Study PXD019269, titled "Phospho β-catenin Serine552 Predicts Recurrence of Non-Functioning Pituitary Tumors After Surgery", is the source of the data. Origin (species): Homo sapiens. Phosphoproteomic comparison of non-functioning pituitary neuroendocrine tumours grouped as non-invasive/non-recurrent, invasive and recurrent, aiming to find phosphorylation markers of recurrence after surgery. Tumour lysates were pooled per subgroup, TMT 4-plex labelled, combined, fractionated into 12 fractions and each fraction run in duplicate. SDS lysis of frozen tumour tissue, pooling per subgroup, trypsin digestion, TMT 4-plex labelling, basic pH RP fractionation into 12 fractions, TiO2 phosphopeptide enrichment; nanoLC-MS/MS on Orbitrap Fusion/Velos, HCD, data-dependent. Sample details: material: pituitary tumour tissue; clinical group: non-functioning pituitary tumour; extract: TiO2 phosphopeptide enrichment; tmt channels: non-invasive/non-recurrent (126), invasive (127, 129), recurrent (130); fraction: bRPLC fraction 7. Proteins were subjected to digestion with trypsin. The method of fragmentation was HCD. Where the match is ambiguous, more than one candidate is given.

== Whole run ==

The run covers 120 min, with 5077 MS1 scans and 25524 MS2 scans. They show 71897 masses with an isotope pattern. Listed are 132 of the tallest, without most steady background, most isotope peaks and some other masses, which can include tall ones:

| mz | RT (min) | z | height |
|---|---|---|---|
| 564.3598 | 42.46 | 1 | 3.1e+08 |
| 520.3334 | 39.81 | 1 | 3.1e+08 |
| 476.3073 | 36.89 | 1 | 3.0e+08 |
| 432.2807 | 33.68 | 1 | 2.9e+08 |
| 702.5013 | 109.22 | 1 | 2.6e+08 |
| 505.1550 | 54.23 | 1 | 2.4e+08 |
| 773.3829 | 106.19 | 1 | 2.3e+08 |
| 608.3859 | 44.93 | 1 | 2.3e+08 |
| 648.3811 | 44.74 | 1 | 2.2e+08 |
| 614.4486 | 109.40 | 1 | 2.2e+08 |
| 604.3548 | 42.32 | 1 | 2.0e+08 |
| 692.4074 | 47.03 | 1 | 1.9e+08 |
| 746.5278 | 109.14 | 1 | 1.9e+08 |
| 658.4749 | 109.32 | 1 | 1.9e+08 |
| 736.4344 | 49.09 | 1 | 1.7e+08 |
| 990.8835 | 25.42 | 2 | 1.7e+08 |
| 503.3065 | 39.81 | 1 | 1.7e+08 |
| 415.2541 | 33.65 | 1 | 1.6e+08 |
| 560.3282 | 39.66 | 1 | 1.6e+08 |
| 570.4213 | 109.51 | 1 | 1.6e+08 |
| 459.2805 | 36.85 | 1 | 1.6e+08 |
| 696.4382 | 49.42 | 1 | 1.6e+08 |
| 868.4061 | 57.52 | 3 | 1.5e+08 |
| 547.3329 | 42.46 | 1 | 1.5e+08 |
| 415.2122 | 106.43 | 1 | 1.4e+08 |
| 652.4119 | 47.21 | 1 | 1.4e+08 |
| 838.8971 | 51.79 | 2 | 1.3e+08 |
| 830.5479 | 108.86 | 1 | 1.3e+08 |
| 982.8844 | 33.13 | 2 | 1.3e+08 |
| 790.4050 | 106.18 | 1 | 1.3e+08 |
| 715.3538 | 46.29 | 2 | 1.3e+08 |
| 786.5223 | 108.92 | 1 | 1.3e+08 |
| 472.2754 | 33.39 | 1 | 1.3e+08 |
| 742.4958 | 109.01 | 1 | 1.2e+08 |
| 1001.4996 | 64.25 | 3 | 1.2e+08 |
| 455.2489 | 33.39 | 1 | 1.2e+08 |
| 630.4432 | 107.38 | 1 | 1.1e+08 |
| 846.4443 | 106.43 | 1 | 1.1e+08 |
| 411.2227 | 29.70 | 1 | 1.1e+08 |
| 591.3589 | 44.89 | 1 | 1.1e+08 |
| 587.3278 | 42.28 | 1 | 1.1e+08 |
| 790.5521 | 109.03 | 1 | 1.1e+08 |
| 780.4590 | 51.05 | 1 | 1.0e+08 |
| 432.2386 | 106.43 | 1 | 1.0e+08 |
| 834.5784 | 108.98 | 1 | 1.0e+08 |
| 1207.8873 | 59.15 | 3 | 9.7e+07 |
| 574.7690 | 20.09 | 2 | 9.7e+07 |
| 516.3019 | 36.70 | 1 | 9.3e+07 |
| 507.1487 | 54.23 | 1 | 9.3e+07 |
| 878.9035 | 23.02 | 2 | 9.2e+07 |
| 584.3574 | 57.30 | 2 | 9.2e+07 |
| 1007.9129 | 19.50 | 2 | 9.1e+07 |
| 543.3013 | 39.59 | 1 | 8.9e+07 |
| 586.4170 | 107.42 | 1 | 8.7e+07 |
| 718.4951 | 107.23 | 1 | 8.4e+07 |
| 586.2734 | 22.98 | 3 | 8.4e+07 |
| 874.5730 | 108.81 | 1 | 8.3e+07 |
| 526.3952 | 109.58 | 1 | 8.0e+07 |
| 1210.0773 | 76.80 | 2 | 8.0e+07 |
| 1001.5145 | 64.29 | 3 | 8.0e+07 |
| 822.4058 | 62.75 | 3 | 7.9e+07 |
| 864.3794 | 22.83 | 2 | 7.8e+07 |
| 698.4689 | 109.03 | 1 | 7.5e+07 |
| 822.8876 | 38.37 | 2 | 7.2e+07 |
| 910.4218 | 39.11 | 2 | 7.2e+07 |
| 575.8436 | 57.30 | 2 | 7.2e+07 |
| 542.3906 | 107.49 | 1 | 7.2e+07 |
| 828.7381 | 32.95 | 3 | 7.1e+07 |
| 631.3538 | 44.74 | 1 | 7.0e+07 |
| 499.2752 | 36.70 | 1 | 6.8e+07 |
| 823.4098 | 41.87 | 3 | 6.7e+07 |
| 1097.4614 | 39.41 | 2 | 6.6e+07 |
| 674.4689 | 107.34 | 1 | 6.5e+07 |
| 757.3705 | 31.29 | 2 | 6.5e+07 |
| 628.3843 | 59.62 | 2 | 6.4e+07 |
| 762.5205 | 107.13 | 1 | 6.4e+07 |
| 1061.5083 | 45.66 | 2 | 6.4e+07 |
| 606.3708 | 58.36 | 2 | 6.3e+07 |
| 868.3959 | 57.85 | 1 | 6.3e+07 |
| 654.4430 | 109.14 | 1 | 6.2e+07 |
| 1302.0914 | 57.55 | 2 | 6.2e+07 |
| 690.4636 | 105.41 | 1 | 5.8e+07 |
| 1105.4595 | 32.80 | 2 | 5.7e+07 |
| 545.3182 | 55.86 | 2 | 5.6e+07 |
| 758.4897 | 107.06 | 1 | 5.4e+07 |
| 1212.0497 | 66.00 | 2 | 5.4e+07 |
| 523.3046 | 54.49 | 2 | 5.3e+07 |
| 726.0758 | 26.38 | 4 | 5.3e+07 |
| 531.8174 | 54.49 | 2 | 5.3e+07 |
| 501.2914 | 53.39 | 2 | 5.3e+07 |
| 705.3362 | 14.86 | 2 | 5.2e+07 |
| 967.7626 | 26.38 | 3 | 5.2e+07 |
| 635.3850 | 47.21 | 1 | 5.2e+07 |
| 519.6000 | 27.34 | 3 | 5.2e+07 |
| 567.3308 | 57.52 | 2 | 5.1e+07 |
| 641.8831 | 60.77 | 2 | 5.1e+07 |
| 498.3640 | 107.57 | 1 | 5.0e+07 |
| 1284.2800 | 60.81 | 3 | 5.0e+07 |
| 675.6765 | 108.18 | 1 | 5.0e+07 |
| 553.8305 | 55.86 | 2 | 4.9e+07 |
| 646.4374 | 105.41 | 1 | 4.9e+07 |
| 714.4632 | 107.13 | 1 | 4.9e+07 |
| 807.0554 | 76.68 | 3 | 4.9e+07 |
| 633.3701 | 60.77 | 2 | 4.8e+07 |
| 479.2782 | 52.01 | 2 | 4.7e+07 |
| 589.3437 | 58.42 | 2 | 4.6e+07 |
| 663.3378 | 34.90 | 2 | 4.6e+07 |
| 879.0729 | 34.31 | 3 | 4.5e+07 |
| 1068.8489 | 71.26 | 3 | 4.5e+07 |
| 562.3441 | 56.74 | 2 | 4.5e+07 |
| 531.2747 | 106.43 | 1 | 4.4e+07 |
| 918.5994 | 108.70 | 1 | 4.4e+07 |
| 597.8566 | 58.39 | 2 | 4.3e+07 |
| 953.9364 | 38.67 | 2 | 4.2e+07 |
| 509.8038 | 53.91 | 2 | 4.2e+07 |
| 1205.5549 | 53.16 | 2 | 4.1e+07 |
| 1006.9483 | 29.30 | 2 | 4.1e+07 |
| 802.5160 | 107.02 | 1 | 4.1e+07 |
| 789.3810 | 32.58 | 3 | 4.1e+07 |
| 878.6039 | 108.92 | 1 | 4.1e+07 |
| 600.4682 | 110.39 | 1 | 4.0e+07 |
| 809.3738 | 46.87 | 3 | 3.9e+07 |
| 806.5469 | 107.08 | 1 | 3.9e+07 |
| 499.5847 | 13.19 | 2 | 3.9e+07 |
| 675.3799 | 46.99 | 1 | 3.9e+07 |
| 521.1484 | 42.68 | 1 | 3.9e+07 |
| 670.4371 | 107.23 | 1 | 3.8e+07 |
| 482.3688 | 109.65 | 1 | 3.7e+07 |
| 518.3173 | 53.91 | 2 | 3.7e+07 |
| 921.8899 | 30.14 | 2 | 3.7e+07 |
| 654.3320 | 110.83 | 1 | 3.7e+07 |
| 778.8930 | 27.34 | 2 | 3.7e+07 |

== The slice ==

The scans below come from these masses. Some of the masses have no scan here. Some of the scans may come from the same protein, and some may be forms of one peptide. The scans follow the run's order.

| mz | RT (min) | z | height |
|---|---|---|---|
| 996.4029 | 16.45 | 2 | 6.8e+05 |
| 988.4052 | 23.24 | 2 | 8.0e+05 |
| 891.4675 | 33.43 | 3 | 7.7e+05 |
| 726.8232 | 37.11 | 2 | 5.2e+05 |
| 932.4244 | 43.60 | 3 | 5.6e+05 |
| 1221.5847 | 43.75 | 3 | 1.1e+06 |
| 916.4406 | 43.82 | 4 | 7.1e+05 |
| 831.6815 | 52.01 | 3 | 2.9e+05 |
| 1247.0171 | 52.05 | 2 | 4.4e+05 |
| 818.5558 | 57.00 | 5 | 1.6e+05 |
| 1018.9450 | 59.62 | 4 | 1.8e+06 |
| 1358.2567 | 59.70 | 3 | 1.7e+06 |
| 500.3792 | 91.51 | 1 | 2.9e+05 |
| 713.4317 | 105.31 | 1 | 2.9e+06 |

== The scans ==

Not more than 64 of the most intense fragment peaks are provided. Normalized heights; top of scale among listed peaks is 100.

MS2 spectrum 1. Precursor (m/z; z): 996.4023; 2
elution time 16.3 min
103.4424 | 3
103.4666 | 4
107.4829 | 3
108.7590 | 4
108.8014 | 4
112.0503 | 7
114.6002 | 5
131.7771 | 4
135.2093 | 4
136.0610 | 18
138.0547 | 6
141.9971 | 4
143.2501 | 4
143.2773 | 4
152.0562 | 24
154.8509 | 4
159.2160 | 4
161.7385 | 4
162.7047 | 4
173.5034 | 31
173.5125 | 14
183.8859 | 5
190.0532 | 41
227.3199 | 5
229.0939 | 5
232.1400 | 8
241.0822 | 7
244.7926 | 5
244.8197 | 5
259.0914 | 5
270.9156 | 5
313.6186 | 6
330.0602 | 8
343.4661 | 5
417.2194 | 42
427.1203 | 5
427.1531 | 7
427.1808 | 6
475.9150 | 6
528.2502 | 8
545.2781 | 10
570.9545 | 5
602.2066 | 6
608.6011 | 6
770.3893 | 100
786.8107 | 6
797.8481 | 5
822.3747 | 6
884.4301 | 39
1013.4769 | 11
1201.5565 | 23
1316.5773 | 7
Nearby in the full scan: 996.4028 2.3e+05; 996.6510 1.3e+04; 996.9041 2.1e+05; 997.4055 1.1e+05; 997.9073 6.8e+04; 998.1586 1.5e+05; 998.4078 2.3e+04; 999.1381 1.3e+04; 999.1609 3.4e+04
Sequence: (ac)-M(ox)EENNDSTENPQQGQGR (prob. 0.99)
Protein: Rho GTPase-activating protein 24 (ARHGAP24, Q8N264)
Assigned peaks: b1 = 190.0532, internal NN = 229.0939, y2 = 232.1400, internal EE-H2O = 241.0822, internal EE = 259.0914, y4 = 417.2194, y5-NH3 = 528.2502, y5 = 545.2781, y7 = 770.3893, y8 = 884.4301, y9 = 1013.4769, y11 = 1201.5565, y12 = 1316.5773

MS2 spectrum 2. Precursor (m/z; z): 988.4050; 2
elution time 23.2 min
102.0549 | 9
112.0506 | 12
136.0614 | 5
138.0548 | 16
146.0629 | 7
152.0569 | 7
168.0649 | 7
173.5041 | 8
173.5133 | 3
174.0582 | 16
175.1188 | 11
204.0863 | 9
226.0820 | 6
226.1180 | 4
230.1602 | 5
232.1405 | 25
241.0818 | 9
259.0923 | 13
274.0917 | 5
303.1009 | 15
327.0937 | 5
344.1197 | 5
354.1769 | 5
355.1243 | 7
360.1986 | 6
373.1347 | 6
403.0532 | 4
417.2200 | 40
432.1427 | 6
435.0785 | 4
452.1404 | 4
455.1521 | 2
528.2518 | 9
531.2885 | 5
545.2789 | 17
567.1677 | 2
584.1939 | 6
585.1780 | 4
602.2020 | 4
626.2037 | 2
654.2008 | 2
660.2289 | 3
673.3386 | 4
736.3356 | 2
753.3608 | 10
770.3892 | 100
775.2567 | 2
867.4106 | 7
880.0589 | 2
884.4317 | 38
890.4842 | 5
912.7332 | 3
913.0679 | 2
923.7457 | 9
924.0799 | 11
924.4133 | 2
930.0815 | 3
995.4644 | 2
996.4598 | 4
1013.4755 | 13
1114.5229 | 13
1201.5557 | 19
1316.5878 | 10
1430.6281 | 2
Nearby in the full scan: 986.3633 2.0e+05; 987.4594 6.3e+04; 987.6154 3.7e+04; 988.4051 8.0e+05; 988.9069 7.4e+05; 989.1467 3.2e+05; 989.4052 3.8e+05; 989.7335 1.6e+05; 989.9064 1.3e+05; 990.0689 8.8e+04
Against scan 1, this peptide measures about 15.99 Da lighter. Recurring here: scan 1's y2, y4, y5, y7, y8, y9, y11 and y12. Shifted by that mass: scan 1's b1 to 174.0582.
Sequence: (ac)-MEENNDSTENPQQGQGR (prob. 0.99)
Protein: Rho GTPase-activating protein 24 (ARHGAP24, Q8N264)
Assigned peaks: immonium E = 102.0549, a1 = 146.0629, b1 = 174.0582, y1 = 175.1188, internal PQ = 226.1180, y2 = 232.1405, internal EE-H2O = 241.0818, internal EE = 259.0923, b2 = 303.1009, internal NND = 344.1197, internal PQQ = 354.1769, internal EEN-H2O = 355.1243, y3 = 360.1986, internal EEN = 373.1347, y4 = 417.2200, b3 = 432.1427, y5-NH3 = 528.2518, y5 = 545.2789, b5 = 660.2289, y6 = 673.3386, y7-NH3 = 753.3608, y7 = 770.3892, b6 = 775.2567, y8-NH3 = 867.4106, y8 = 884.4317, y9-H2O = 995.4644, y9 = 1013.4755, y10 = 1114.5229, y11 = 1201.5557, y12 = 1316.5878, y13 = 1430.6281

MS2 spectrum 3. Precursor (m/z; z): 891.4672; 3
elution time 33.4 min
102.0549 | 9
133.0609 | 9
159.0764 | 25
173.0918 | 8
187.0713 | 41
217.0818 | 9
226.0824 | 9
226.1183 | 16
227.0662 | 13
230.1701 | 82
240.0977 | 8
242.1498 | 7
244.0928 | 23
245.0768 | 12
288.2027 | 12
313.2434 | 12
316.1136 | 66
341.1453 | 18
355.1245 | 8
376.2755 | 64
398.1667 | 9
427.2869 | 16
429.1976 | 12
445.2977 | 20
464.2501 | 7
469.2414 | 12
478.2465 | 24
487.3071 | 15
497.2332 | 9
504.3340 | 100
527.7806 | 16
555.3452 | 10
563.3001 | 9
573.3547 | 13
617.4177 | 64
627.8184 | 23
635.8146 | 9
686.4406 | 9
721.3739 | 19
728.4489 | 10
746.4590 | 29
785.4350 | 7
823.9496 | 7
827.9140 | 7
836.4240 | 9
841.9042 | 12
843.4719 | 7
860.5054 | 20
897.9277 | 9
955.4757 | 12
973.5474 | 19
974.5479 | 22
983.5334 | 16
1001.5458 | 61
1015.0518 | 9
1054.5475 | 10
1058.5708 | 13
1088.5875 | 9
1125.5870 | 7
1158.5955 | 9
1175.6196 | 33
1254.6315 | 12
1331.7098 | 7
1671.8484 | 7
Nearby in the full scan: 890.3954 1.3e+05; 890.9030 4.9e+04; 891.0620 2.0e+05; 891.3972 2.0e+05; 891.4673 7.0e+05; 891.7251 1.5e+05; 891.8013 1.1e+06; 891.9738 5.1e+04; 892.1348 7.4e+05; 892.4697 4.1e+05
Sequence: DAELQSK(tmt)PQDGVSNNNEIQK(tmt) (prob. 0.99)
Protein: Rho GTPase-activating protein 24 (ARHGAP24, Q8N264)
Assigned peaks: immonium E = 102.0549, a2 = 159.0764, b2 = 187.0713, internal PQ = 226.1183, tag ion = 230.1701, internal LQ = 242.1498, internal QD = 244.0928, b3 = 316.1136, internal PQD = 341.1453, y1 = 376.2755, internal PQDG = 398.1667, internal SK(tmt)-H2O = 427.2869, b4 = 429.1976, internal SK(tmt) = 445.2977, y2-NH3 = 487.3071, internal PQDGV = 497.2332, y2 = 504.3340, internal QSK(tmt)-H2O = 555.3452, internal QSK(tmt) = 573.3547, y3 = 617.4177, internal LQSK(tmt) = 686.4406, y4-H2O = 728.4489, y4 = 746.4590, y13-NH3++ = 827.9140, y13++ = 836.4240, y5-NH3 = 843.4719, y5 = 860.5054, a7 = 973.5474, y6 = 974.5479, b7-H2O = 983.5334, b7 = 1001.5458, y14++ = 1015.0518, y15++ = 1058.5708, y7 = 1088.5875, y8-NH3 = 1158.5955, y8 = 1175.6196, y10 = 1331.7098, y13 = 1671.8484

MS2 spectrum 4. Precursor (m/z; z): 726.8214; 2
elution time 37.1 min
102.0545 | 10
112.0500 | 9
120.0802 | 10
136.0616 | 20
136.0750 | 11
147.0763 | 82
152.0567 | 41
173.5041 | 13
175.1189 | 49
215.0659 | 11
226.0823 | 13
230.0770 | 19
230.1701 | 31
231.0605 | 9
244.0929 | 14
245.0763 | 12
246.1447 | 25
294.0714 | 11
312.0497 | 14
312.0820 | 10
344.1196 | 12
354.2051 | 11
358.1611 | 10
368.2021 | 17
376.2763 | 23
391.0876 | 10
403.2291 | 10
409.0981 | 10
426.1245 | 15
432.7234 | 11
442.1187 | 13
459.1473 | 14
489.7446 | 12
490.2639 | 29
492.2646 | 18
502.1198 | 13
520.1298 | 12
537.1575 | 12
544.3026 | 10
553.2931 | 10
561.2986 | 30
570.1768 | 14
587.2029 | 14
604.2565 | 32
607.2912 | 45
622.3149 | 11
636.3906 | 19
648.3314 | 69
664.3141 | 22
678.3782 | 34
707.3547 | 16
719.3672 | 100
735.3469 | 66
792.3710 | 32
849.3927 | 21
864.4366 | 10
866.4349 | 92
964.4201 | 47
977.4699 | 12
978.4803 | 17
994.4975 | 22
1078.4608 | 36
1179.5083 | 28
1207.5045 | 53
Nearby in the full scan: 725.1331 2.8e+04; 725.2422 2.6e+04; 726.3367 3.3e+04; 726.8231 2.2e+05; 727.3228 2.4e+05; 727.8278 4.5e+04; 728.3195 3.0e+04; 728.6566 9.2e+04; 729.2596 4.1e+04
Sequence: (tmt)-FDDGAGGDNEVQ (prob. 0.90)
Protein: 26S proteasome regulatory subunit 7 (PSMC2, P35998)
Assigned peaks: immonium E = 102.0545, immonium F = 120.0802, y1 = 147.0763, internal GGD = 230.0770, tag ion = 230.1701, internal DGA = 244.0929, y2 = 246.1447, internal GGDN = 344.1196, y3-NH3 = 358.1611, b2 = 492.2646, y5 = 604.2565, b3 = 607.2912, b4 = 664.3141, a5 = 707.3547, b5 = 735.3469, b6 = 792.3710, b7 = 849.3927, b8 = 964.4201, b9 = 1078.4608, a10 = 1179.5083, b10 = 1207.5045

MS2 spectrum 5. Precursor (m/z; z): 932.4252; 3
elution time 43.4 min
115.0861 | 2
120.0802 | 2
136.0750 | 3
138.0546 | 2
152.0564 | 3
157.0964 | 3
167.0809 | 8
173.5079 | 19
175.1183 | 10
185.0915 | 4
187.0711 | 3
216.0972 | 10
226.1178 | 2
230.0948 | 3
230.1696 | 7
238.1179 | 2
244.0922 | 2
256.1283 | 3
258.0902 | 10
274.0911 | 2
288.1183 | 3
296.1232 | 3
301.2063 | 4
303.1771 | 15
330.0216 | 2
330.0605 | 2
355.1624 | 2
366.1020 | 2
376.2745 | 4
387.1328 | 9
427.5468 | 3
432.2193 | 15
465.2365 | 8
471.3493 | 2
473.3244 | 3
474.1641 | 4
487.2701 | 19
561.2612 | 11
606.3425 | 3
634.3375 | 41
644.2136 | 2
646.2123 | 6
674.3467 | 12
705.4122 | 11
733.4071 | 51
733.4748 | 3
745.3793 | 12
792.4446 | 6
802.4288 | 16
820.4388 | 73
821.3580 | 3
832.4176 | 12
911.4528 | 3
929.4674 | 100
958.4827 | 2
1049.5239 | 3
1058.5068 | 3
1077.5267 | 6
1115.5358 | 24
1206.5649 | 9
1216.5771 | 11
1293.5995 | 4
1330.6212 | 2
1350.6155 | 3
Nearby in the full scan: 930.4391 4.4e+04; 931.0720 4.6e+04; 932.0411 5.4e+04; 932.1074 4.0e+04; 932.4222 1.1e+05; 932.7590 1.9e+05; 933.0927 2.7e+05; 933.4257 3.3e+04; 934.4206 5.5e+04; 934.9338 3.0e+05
Sequence: (tmt)-AGEFVSPC(cam)ESGDNTGEPSALEEQR (prob. 0.99)
Protein: TP53-binding protein 1 (TP53BP1, Q12888)
Assigned peaks: immonium F = 120.0802, internal SP-CO = 157.0964, internal SP-H2O = 167.0809, y1 = 175.1183, internal SP = 185.0915, internal GE = 187.0711, internal NT = 216.0972, internal PC(cam)-CO = 230.0948, tag ion = 230.1696, internal PSA-H2O = 238.1179, internal PSA = 256.1283, internal PC(cam) = 258.0902, internal TGE = 288.1183, b1 = 301.2063, y2 = 303.1771, internal PC(cam)E = 387.1328, y3 = 432.2193, y8++ = 465.2365, internal SPC(cam)E = 474.1641, b3 = 487.2701, y4 = 561.2612, a4 = 606.3425, b4 = 634.3375, internal PC(cam)ESGD = 646.2123, y5 = 674.3467, a5 = 705.4122, b5 = 733.4071, y6 = 745.3793, a6 = 792.4446, b6-H2O = 802.4288, b6 = 820.4388, y7 = 832.4176, y8-H2O = 911.4528, y8 = 929.4674, a8 = 1049.5239, y9 = 1058.5068, b8 = 1077.5267, y10 = 1115.5358, b9 = 1206.5649, y11 = 1216.5771, b10 = 1293.5995, y12 = 1330.6212, b11 = 1350.6155

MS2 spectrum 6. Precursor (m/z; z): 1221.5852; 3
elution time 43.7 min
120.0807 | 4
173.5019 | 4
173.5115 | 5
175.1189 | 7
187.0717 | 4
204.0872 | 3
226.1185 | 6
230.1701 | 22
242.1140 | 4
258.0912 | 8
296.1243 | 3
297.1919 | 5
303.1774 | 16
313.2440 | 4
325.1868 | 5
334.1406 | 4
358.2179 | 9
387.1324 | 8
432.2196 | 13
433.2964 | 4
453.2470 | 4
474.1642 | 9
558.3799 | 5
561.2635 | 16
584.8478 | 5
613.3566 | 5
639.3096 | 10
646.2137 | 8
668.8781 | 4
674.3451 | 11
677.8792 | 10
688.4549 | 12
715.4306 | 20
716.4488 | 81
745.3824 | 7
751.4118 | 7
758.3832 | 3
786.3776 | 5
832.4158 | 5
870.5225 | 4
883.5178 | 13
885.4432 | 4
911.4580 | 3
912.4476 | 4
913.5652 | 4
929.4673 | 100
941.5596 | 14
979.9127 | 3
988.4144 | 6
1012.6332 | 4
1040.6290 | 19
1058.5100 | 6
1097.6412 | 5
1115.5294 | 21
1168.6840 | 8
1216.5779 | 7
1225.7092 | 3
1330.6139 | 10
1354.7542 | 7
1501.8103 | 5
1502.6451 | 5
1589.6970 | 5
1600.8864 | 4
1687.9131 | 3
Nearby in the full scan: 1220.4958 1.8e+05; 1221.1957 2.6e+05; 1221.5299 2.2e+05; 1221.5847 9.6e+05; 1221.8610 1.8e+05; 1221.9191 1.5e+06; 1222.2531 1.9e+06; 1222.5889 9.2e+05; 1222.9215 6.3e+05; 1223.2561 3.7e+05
Against scan 5, this peptide measures about 867.48 Da heavier. Shared peaks include that scan's y5, y6, y7, y8, y9, y10, y11 and y12. Moved by the same mass: scan 5's b1 to 1168.6840 (b11 here), b3 to 1354.7542 (b13 here), b4 to 1501.8103 (b14 here), b5 to 1600.8864 (b15 here), b6 to 1687.9131 (b16 here).
Sequence: SATVK(tmt)PGAVGAGEFVSPC(cam)ESGDNTGEPSALEEQR (prob. 0.99)
Protein: TP53-binding protein 1 (TP53BP1, Q12888)
Assigned peaks: immonium F = 120.0807, y1 = 175.1189, internal GE = 187.0717, internal PGA = 226.1185, tag ion = 230.1701, b3-H2O = 242.1140, internal PC(cam) = 258.0912, y2 = 303.1774, internal PGAV = 325.1868, internal GEF = 334.1406, internal PC(cam)E = 387.1324, y3 = 432.2196, internal PGAVGA = 453.2470, internal SPC(cam)E = 474.1642, internal TVK(tmt) = 558.3799, y4 = 561.2635, b11++ = 584.8478, b12++ = 613.3566, internal PC(cam)ESGD = 646.2137, b13-H2O++ = 668.8781, y5 = 674.3451, b13++ = 677.8792, a5 = 688.4549, b5 = 716.4488, y6 = 745.3824, b14++ = 751.4118, y7 = 832.4158, b7 = 870.5225, y8-H2O = 911.4580, y8-NH3 = 912.4476, a8 = 913.5652, y8 = 929.4673, b8 = 941.5596, y18-NH3++ = 979.9127, y18++ = 988.4144, a9 = 1012.6332, b9 = 1040.6290, y9 = 1058.5100, b10 = 1097.6412, y10 = 1115.5294, b11 = 1168.6840, y11 = 1216.5779, b12 = 1225.7092, y12 = 1330.6139, b13 = 1354.7542, b14 = 1501.8103, y15 = 1589.6970, b15 = 1600.8864, b16 = 1687.9131

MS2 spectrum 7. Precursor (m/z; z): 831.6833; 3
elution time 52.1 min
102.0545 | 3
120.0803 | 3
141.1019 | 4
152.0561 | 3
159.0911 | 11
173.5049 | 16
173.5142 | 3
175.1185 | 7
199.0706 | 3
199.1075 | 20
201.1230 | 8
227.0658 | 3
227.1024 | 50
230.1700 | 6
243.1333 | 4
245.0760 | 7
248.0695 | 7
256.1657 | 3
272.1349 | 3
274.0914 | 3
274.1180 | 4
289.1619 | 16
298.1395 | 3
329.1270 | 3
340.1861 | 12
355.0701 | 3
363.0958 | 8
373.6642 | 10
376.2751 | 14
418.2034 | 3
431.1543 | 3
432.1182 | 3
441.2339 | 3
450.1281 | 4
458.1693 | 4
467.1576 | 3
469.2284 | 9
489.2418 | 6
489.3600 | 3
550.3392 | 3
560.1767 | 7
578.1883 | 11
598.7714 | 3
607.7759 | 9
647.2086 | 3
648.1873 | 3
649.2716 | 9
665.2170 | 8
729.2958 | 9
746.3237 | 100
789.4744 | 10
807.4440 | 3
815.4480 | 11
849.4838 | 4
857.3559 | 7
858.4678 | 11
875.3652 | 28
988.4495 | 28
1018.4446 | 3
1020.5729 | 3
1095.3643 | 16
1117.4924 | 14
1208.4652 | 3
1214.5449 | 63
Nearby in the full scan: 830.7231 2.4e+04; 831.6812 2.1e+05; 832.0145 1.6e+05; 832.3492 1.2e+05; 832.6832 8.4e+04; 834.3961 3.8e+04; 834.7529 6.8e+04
Sequence: C(cam)SDSQSWEDIAPEIEPC(cam)AENR (prob. 0.99)
Protein: TP53-binding protein 1 (TP53BP1, Q12888)
Assigned peaks: immonium E = 102.0545, immonium W = 159.0911, y1 = 175.1185, internal PE-CO = 199.1075, internal ED-H2O = 227.0658, internal PE = 227.1024, internal EI = 243.1333, internal ED = 245.0760, b2 = 248.0695, y2-NH3 = 272.1349, internal SW = 274.1180, y2 = 289.1619, internal APE = 298.1395, internal PC(cam)A = 329.1270, internal PEI = 340.1861, b3 = 363.0958, y6++ = 373.6642, y3 = 418.2034, internal WED = 431.1543, b4-H2O = 432.1182, b4 = 450.1281, internal EPC(cam)A = 458.1693, internal PEIE = 469.2284, y4 = 489.2418, b5-H2O = 560.1767, b5 = 578.1883, y10-H2O++ = 598.7714, y10++ = 607.7759, b6-H2O = 647.2086, b6-NH3 = 648.1873, y5 = 649.2716, b6 = 665.2170, y6-NH3 = 729.2958, y6 = 746.3237, y7-H2O = 857.3559, y7 = 875.3652, y8 = 988.4495, b9 = 1095.3643, y9 = 1117.4924, y10 = 1214.5449

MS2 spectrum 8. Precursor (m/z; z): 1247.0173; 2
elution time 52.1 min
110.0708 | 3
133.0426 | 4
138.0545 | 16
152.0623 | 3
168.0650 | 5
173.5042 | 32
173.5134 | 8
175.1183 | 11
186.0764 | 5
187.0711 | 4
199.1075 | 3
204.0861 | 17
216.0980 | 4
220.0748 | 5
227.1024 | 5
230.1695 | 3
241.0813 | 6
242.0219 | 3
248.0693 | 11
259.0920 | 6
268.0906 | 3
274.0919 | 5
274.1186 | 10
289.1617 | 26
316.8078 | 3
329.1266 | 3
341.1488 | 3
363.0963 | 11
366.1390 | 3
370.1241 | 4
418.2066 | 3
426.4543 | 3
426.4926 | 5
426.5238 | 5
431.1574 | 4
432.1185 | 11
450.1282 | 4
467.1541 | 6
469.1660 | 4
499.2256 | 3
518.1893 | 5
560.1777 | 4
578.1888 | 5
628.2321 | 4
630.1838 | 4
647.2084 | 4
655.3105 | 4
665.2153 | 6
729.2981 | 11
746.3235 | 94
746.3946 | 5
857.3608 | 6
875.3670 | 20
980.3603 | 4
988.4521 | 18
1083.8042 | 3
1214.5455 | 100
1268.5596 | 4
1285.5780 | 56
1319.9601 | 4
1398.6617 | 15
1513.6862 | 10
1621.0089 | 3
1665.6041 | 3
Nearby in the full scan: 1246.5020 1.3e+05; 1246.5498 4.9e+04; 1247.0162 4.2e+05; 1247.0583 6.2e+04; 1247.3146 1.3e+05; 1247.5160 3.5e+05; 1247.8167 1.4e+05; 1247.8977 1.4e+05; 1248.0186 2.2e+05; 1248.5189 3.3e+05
The same neutral mass as scan 7, at another charge and at about the same time. Shared peaks include scan 7's b6, y1, y2, y3, y6, y7, y8 and y10.
Sequence: C(cam)SDSQSWEDIAPEIEPC(cam)AENR (prob. 0.99)
Protein: TP53-binding protein 1 (TP53BP1, Q12888)
Assigned peaks: a1 = 133.0426, y1 = 175.1183, internal PE-CO = 199.1075, internal SQ = 216.0980, a2 = 220.0748, internal PE = 227.1024, b2 = 248.0693, internal SW = 274.1186, y2 = 289.1617, internal PC(cam)A = 329.1266, b3 = 363.0963, y3 = 418.2066, internal WED = 431.1574, b4-H2O = 432.1185, b4 = 450.1282, internal SWED = 518.1893, b5-H2O = 560.1777, b5 = 578.1888, b6-H2O = 647.2084, b6 = 665.2153, y6-NH3 = 729.2981, y6 = 746.3235, y7-H2O = 857.3608, y7 = 875.3670, y8 = 988.4521, y10 = 1214.5455, y11-NH3 = 1268.5596, y11 = 1285.5780, y12 = 1398.6617, y13 = 1513.6862

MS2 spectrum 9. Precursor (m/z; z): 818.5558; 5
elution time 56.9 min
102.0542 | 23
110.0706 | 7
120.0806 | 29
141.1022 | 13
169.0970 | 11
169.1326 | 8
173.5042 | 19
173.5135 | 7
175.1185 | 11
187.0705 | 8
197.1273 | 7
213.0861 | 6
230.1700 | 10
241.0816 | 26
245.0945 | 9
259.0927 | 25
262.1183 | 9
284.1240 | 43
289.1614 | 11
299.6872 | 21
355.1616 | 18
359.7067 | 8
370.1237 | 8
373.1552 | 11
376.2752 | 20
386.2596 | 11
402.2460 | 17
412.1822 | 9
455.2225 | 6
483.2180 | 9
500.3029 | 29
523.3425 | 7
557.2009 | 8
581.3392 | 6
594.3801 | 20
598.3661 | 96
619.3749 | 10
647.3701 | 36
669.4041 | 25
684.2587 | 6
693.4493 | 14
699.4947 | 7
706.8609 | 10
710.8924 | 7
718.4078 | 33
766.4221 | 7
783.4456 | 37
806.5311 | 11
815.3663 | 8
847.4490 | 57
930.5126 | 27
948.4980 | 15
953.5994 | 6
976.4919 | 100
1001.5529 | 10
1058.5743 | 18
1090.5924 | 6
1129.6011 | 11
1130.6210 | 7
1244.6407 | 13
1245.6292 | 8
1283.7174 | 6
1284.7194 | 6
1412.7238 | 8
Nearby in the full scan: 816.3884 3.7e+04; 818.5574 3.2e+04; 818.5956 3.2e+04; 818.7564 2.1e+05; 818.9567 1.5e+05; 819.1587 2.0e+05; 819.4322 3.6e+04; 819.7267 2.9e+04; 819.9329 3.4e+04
Sequence: (tmt)-GVNFAEEPM(ox)QSDS(ph)EDGEEEEAAPADAGAFNAPVINR (prob. 0.50); or (tmt)-GVNFAEEPM(ox)QS(ph)DSEDGEEEEAAPADAGAFNAPVINR (prob. 0.50)
Protein: cAMP-dependent protein kinase type II-beta regulatory subunit (PRKAR2B, P31323)
Assigned peaks (top candidate): immonium E = 102.0542, immonium F = 120.0806, internal AP-CO = 141.1022, internal AP = 169.0970, internal PV-CO = 169.1326, y1 = 175.1185, internal GE = 187.0705, internal PV = 197.1273, tag ion = 230.1700, internal EE-H2O = 241.0816, internal PM(ox) = 245.0945, internal EE = 259.0927, internal NF = 262.1183, internal PAD = 284.1240, y2 = 289.1614, y5++ = 299.6872, internal APAD = 355.1616, internal PM(ox)Q = 373.1552, b2 = 386.2596, y3 = 402.2460, internal PADAG = 412.1822, internal PADAGA = 483.2180, b3 = 500.3029, y5-NH3 = 581.3392, y5 = 598.3661, a4 = 619.3749, b4 = 647.3701, y6 = 669.4041, y14++ = 706.8609, b5 = 718.4078, y7-NH3 = 766.4221, y7 = 783.4456, b6 = 847.4490, y8 = 930.5126, a7 = 948.4980, b7 = 976.4919, y9 = 1001.5529, y10 = 1058.5743, y11 = 1129.6011, y12 = 1244.6407, y14 = 1412.7238

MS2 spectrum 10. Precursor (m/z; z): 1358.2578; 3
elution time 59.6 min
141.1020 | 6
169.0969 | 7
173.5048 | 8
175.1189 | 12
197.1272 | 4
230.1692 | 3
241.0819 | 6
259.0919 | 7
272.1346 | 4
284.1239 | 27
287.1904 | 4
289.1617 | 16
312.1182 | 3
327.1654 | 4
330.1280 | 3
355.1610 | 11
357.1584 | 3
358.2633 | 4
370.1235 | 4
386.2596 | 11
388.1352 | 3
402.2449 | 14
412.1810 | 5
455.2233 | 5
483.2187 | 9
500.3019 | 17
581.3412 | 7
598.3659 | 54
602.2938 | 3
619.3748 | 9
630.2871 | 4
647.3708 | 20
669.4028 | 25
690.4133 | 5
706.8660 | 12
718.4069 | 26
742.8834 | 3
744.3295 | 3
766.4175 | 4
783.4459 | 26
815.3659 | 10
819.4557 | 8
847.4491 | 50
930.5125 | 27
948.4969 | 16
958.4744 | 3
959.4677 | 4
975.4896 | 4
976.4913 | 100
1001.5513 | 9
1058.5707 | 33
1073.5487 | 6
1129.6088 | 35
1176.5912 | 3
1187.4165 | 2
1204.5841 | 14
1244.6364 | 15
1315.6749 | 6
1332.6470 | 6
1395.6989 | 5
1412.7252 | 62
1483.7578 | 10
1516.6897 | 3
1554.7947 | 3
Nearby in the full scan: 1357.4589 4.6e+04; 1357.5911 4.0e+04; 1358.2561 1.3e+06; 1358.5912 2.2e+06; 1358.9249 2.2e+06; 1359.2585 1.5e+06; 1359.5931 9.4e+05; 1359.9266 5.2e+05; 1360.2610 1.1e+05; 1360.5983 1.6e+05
Sequence: (tmt)-GVNFAEEPMQS(ph)DSEDGEEEEAAPADAGAFNAPVINR (prob. 0.55); or (tmt)-GVNFAEEPMQSDS(ph)EDGEEEEAAPADAGAFNAPVINR (prob. 0.40)
Protein: cAMP-dependent protein kinase type II-beta regulatory subunit (PRKAR2B, P31323)
Assigned peaks (top candidate): internal AP-CO = 141.1020, internal AP = 169.0969, y1 = 175.1189, internal PV = 197.1272, tag ion = 230.1692, internal EE-H2O = 241.0819, internal EE = 259.0919, y2-NH3 = 272.1346, internal PAD = 284.1239, b1 = 287.1904, y2 = 289.1617, internal AEE-H2O = 312.1182, internal AEE = 330.1280, internal APAD = 355.1610, internal PMQ = 357.1584, a2 = 358.2633, internal EEE-H2O = 370.1235, b2 = 386.2596, internal EEE = 388.1352, y3 = 402.2449, internal PADAG = 412.1810, internal PADAGA = 483.2187, b3 = 500.3019, y5-NH3 = 581.3412, y5 = 598.3659, a4 = 619.3748, b4 = 647.3708, y6 = 669.4028, a5 = 690.4133, y14++ = 706.8660, b5 = 718.4069, y7-NH3 = 766.4175, y7 = 783.4459, a6 = 819.4557, b6 = 847.4491, y8 = 930.5125, a7 = 948.4969, b7-H2O = 958.4744, b7-NH3 = 959.4677, b7 = 976.4913, y9 = 1001.5513, y10 = 1058.5707, b8 = 1073.5487, y11 = 1129.6088, a9 = 1176.5912, b9 = 1204.5841, y12 = 1244.6364, y13 = 1315.6749, b10 = 1332.6470, y14-NH3 = 1395.6989, y14 = 1412.7252, y15 = 1483.7578, b12-H3PO4 = 1516.6897, y16 = 1554.7947

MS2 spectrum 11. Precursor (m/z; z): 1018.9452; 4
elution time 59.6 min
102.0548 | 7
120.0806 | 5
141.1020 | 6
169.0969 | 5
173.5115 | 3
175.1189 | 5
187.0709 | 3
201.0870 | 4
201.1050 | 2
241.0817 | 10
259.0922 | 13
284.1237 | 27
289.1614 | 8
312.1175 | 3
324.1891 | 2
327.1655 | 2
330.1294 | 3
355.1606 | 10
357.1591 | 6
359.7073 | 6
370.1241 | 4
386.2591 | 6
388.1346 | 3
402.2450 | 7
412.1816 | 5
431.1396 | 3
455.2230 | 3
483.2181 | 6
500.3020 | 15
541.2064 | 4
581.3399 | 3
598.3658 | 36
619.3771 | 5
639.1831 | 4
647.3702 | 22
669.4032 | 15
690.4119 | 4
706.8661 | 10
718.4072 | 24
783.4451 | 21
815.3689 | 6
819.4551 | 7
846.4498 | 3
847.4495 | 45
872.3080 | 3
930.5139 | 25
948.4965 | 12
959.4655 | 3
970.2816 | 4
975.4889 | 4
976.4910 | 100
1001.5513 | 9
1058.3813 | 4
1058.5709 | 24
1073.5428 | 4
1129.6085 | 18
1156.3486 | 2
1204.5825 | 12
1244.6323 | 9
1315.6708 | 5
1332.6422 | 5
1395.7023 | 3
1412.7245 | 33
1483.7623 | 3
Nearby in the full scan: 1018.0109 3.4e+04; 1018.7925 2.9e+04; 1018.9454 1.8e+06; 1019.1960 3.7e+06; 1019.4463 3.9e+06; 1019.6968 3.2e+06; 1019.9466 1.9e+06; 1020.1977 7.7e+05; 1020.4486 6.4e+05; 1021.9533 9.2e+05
Sequence: (tmt)-GVNFAEEPMQSDS(ph)EDGEEEEAAPADAGAFNAPVINR (prob. 0.50); or (tmt)-GVNFAEEPMQS(ph)DSEDGEEEEAAPADAGAFNAPVINR (prob. 0.45)
Protein: cAMP-dependent protein kinase type II-beta regulatory subunit (PRKAR2B, P31323)
Assigned peaks (top candidate): immonium E = 102.0548, immonium F = 120.0806, internal AP-CO = 141.1020, internal AP = 169.0969, y1 = 175.1189, internal GE = 187.0709, internal AE = 201.0870, internal EE-H2O = 241.0817, internal EE = 259.0922, internal PAD = 284.1237, y2 = 289.1614, internal AEE-H2O = 312.1175, internal AEE = 330.1294, internal APAD = 355.1606, internal PMQ = 357.1591, internal EEE-H2O = 370.1241, b2 = 386.2591, internal EEE = 388.1346, y3 = 402.2450, internal PADAG = 412.1816, internal EDGE = 431.1396, internal PADAGA = 483.2181, b3 = 500.3020, y5-NH3 = 581.3399, y5 = 598.3658, a4 = 619.3771, b4 = 647.3702, y6 = 669.4032, a5 = 690.4119, y14++ = 706.8661, b5 = 718.4072, y7 = 783.4451, a6 = 819.4551, b6 = 847.4495, y8 = 930.5139, a7 = 948.4965, b7-NH3 = 959.4655, b7 = 976.4910, y9 = 1001.5513, y10 = 1058.5709, b8 = 1073.5428, y11 = 1129.6085, b9 = 1204.5825, y12 = 1244.6323, y13 = 1315.6708, b10 = 1332.6422, y14-NH3 = 1395.7023, y14 = 1412.7245, y15 = 1483.7623

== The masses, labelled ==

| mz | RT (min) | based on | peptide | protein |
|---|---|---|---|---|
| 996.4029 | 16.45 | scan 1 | (ac)-M(ox)EENNDSTENPQQGQGR | ARHGAP24 |
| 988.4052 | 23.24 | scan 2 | (ac)-MEENNDSTENPQQGQGR | ARHGAP24 |
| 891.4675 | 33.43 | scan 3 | DAELQSK(tmt)PQDGVSNNNEIQK(tmt) | ARHGAP24 |
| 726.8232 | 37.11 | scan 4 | (tmt)-FDDGAGGDNEVQ | PSMC2 |
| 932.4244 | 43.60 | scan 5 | (tmt)-AGEFVSPC(cam)ESGDNTGEPSALEEQR | TP53BP1 |
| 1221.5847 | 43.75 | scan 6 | SATVK(tmt)PGAVGAGEFVSPC(cam)ESGDNTGEPSALEEQR | TP53BP1 |
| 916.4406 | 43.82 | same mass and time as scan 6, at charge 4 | SATVK(tmt)PGAVGAGEFVSPC(cam)ESGDNTGEPSALEEQR | TP53BP1 |
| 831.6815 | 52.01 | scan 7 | C(cam)SDSQSWEDIAPEIEPC(cam)AENR | TP53BP1 |
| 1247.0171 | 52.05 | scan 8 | C(cam)SDSQSWEDIAPEIEPC(cam)AENR | TP53BP1 |
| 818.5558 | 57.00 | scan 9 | (tmt)-GVNFAEEPM(ox)QSDS(ph)EDGEEEEAAPADAGAFNAPVINR (site uncertain) | PRKAR2B |
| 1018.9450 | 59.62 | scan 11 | (tmt)-GVNFAEEPMQSDS(ph)EDGEEEEAAPADAGAFNAPVINR (site uncertain) | PRKAR2B |
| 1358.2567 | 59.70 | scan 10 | (tmt)-GVNFAEEPMQS(ph)DSEDGEEEEAAPADAGAFNAPVINR (site uncertain) | PRKAR2B |
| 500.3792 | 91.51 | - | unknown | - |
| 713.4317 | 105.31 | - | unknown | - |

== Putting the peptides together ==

- Scans 1, 2 and 3: 2 peptides of Rho GTPase-activating protein 24 (ARHGAP24, Q8N264). These scans cover residues 1-17 and 332-351 of its 748 residues.
- Scans 5, 6, 7 and 8: 3 peptides of TP53-binding protein 1 (TP53BP1, Q12888). These scans cover residues 781-801 and 1686-1719 of its 1972 residues.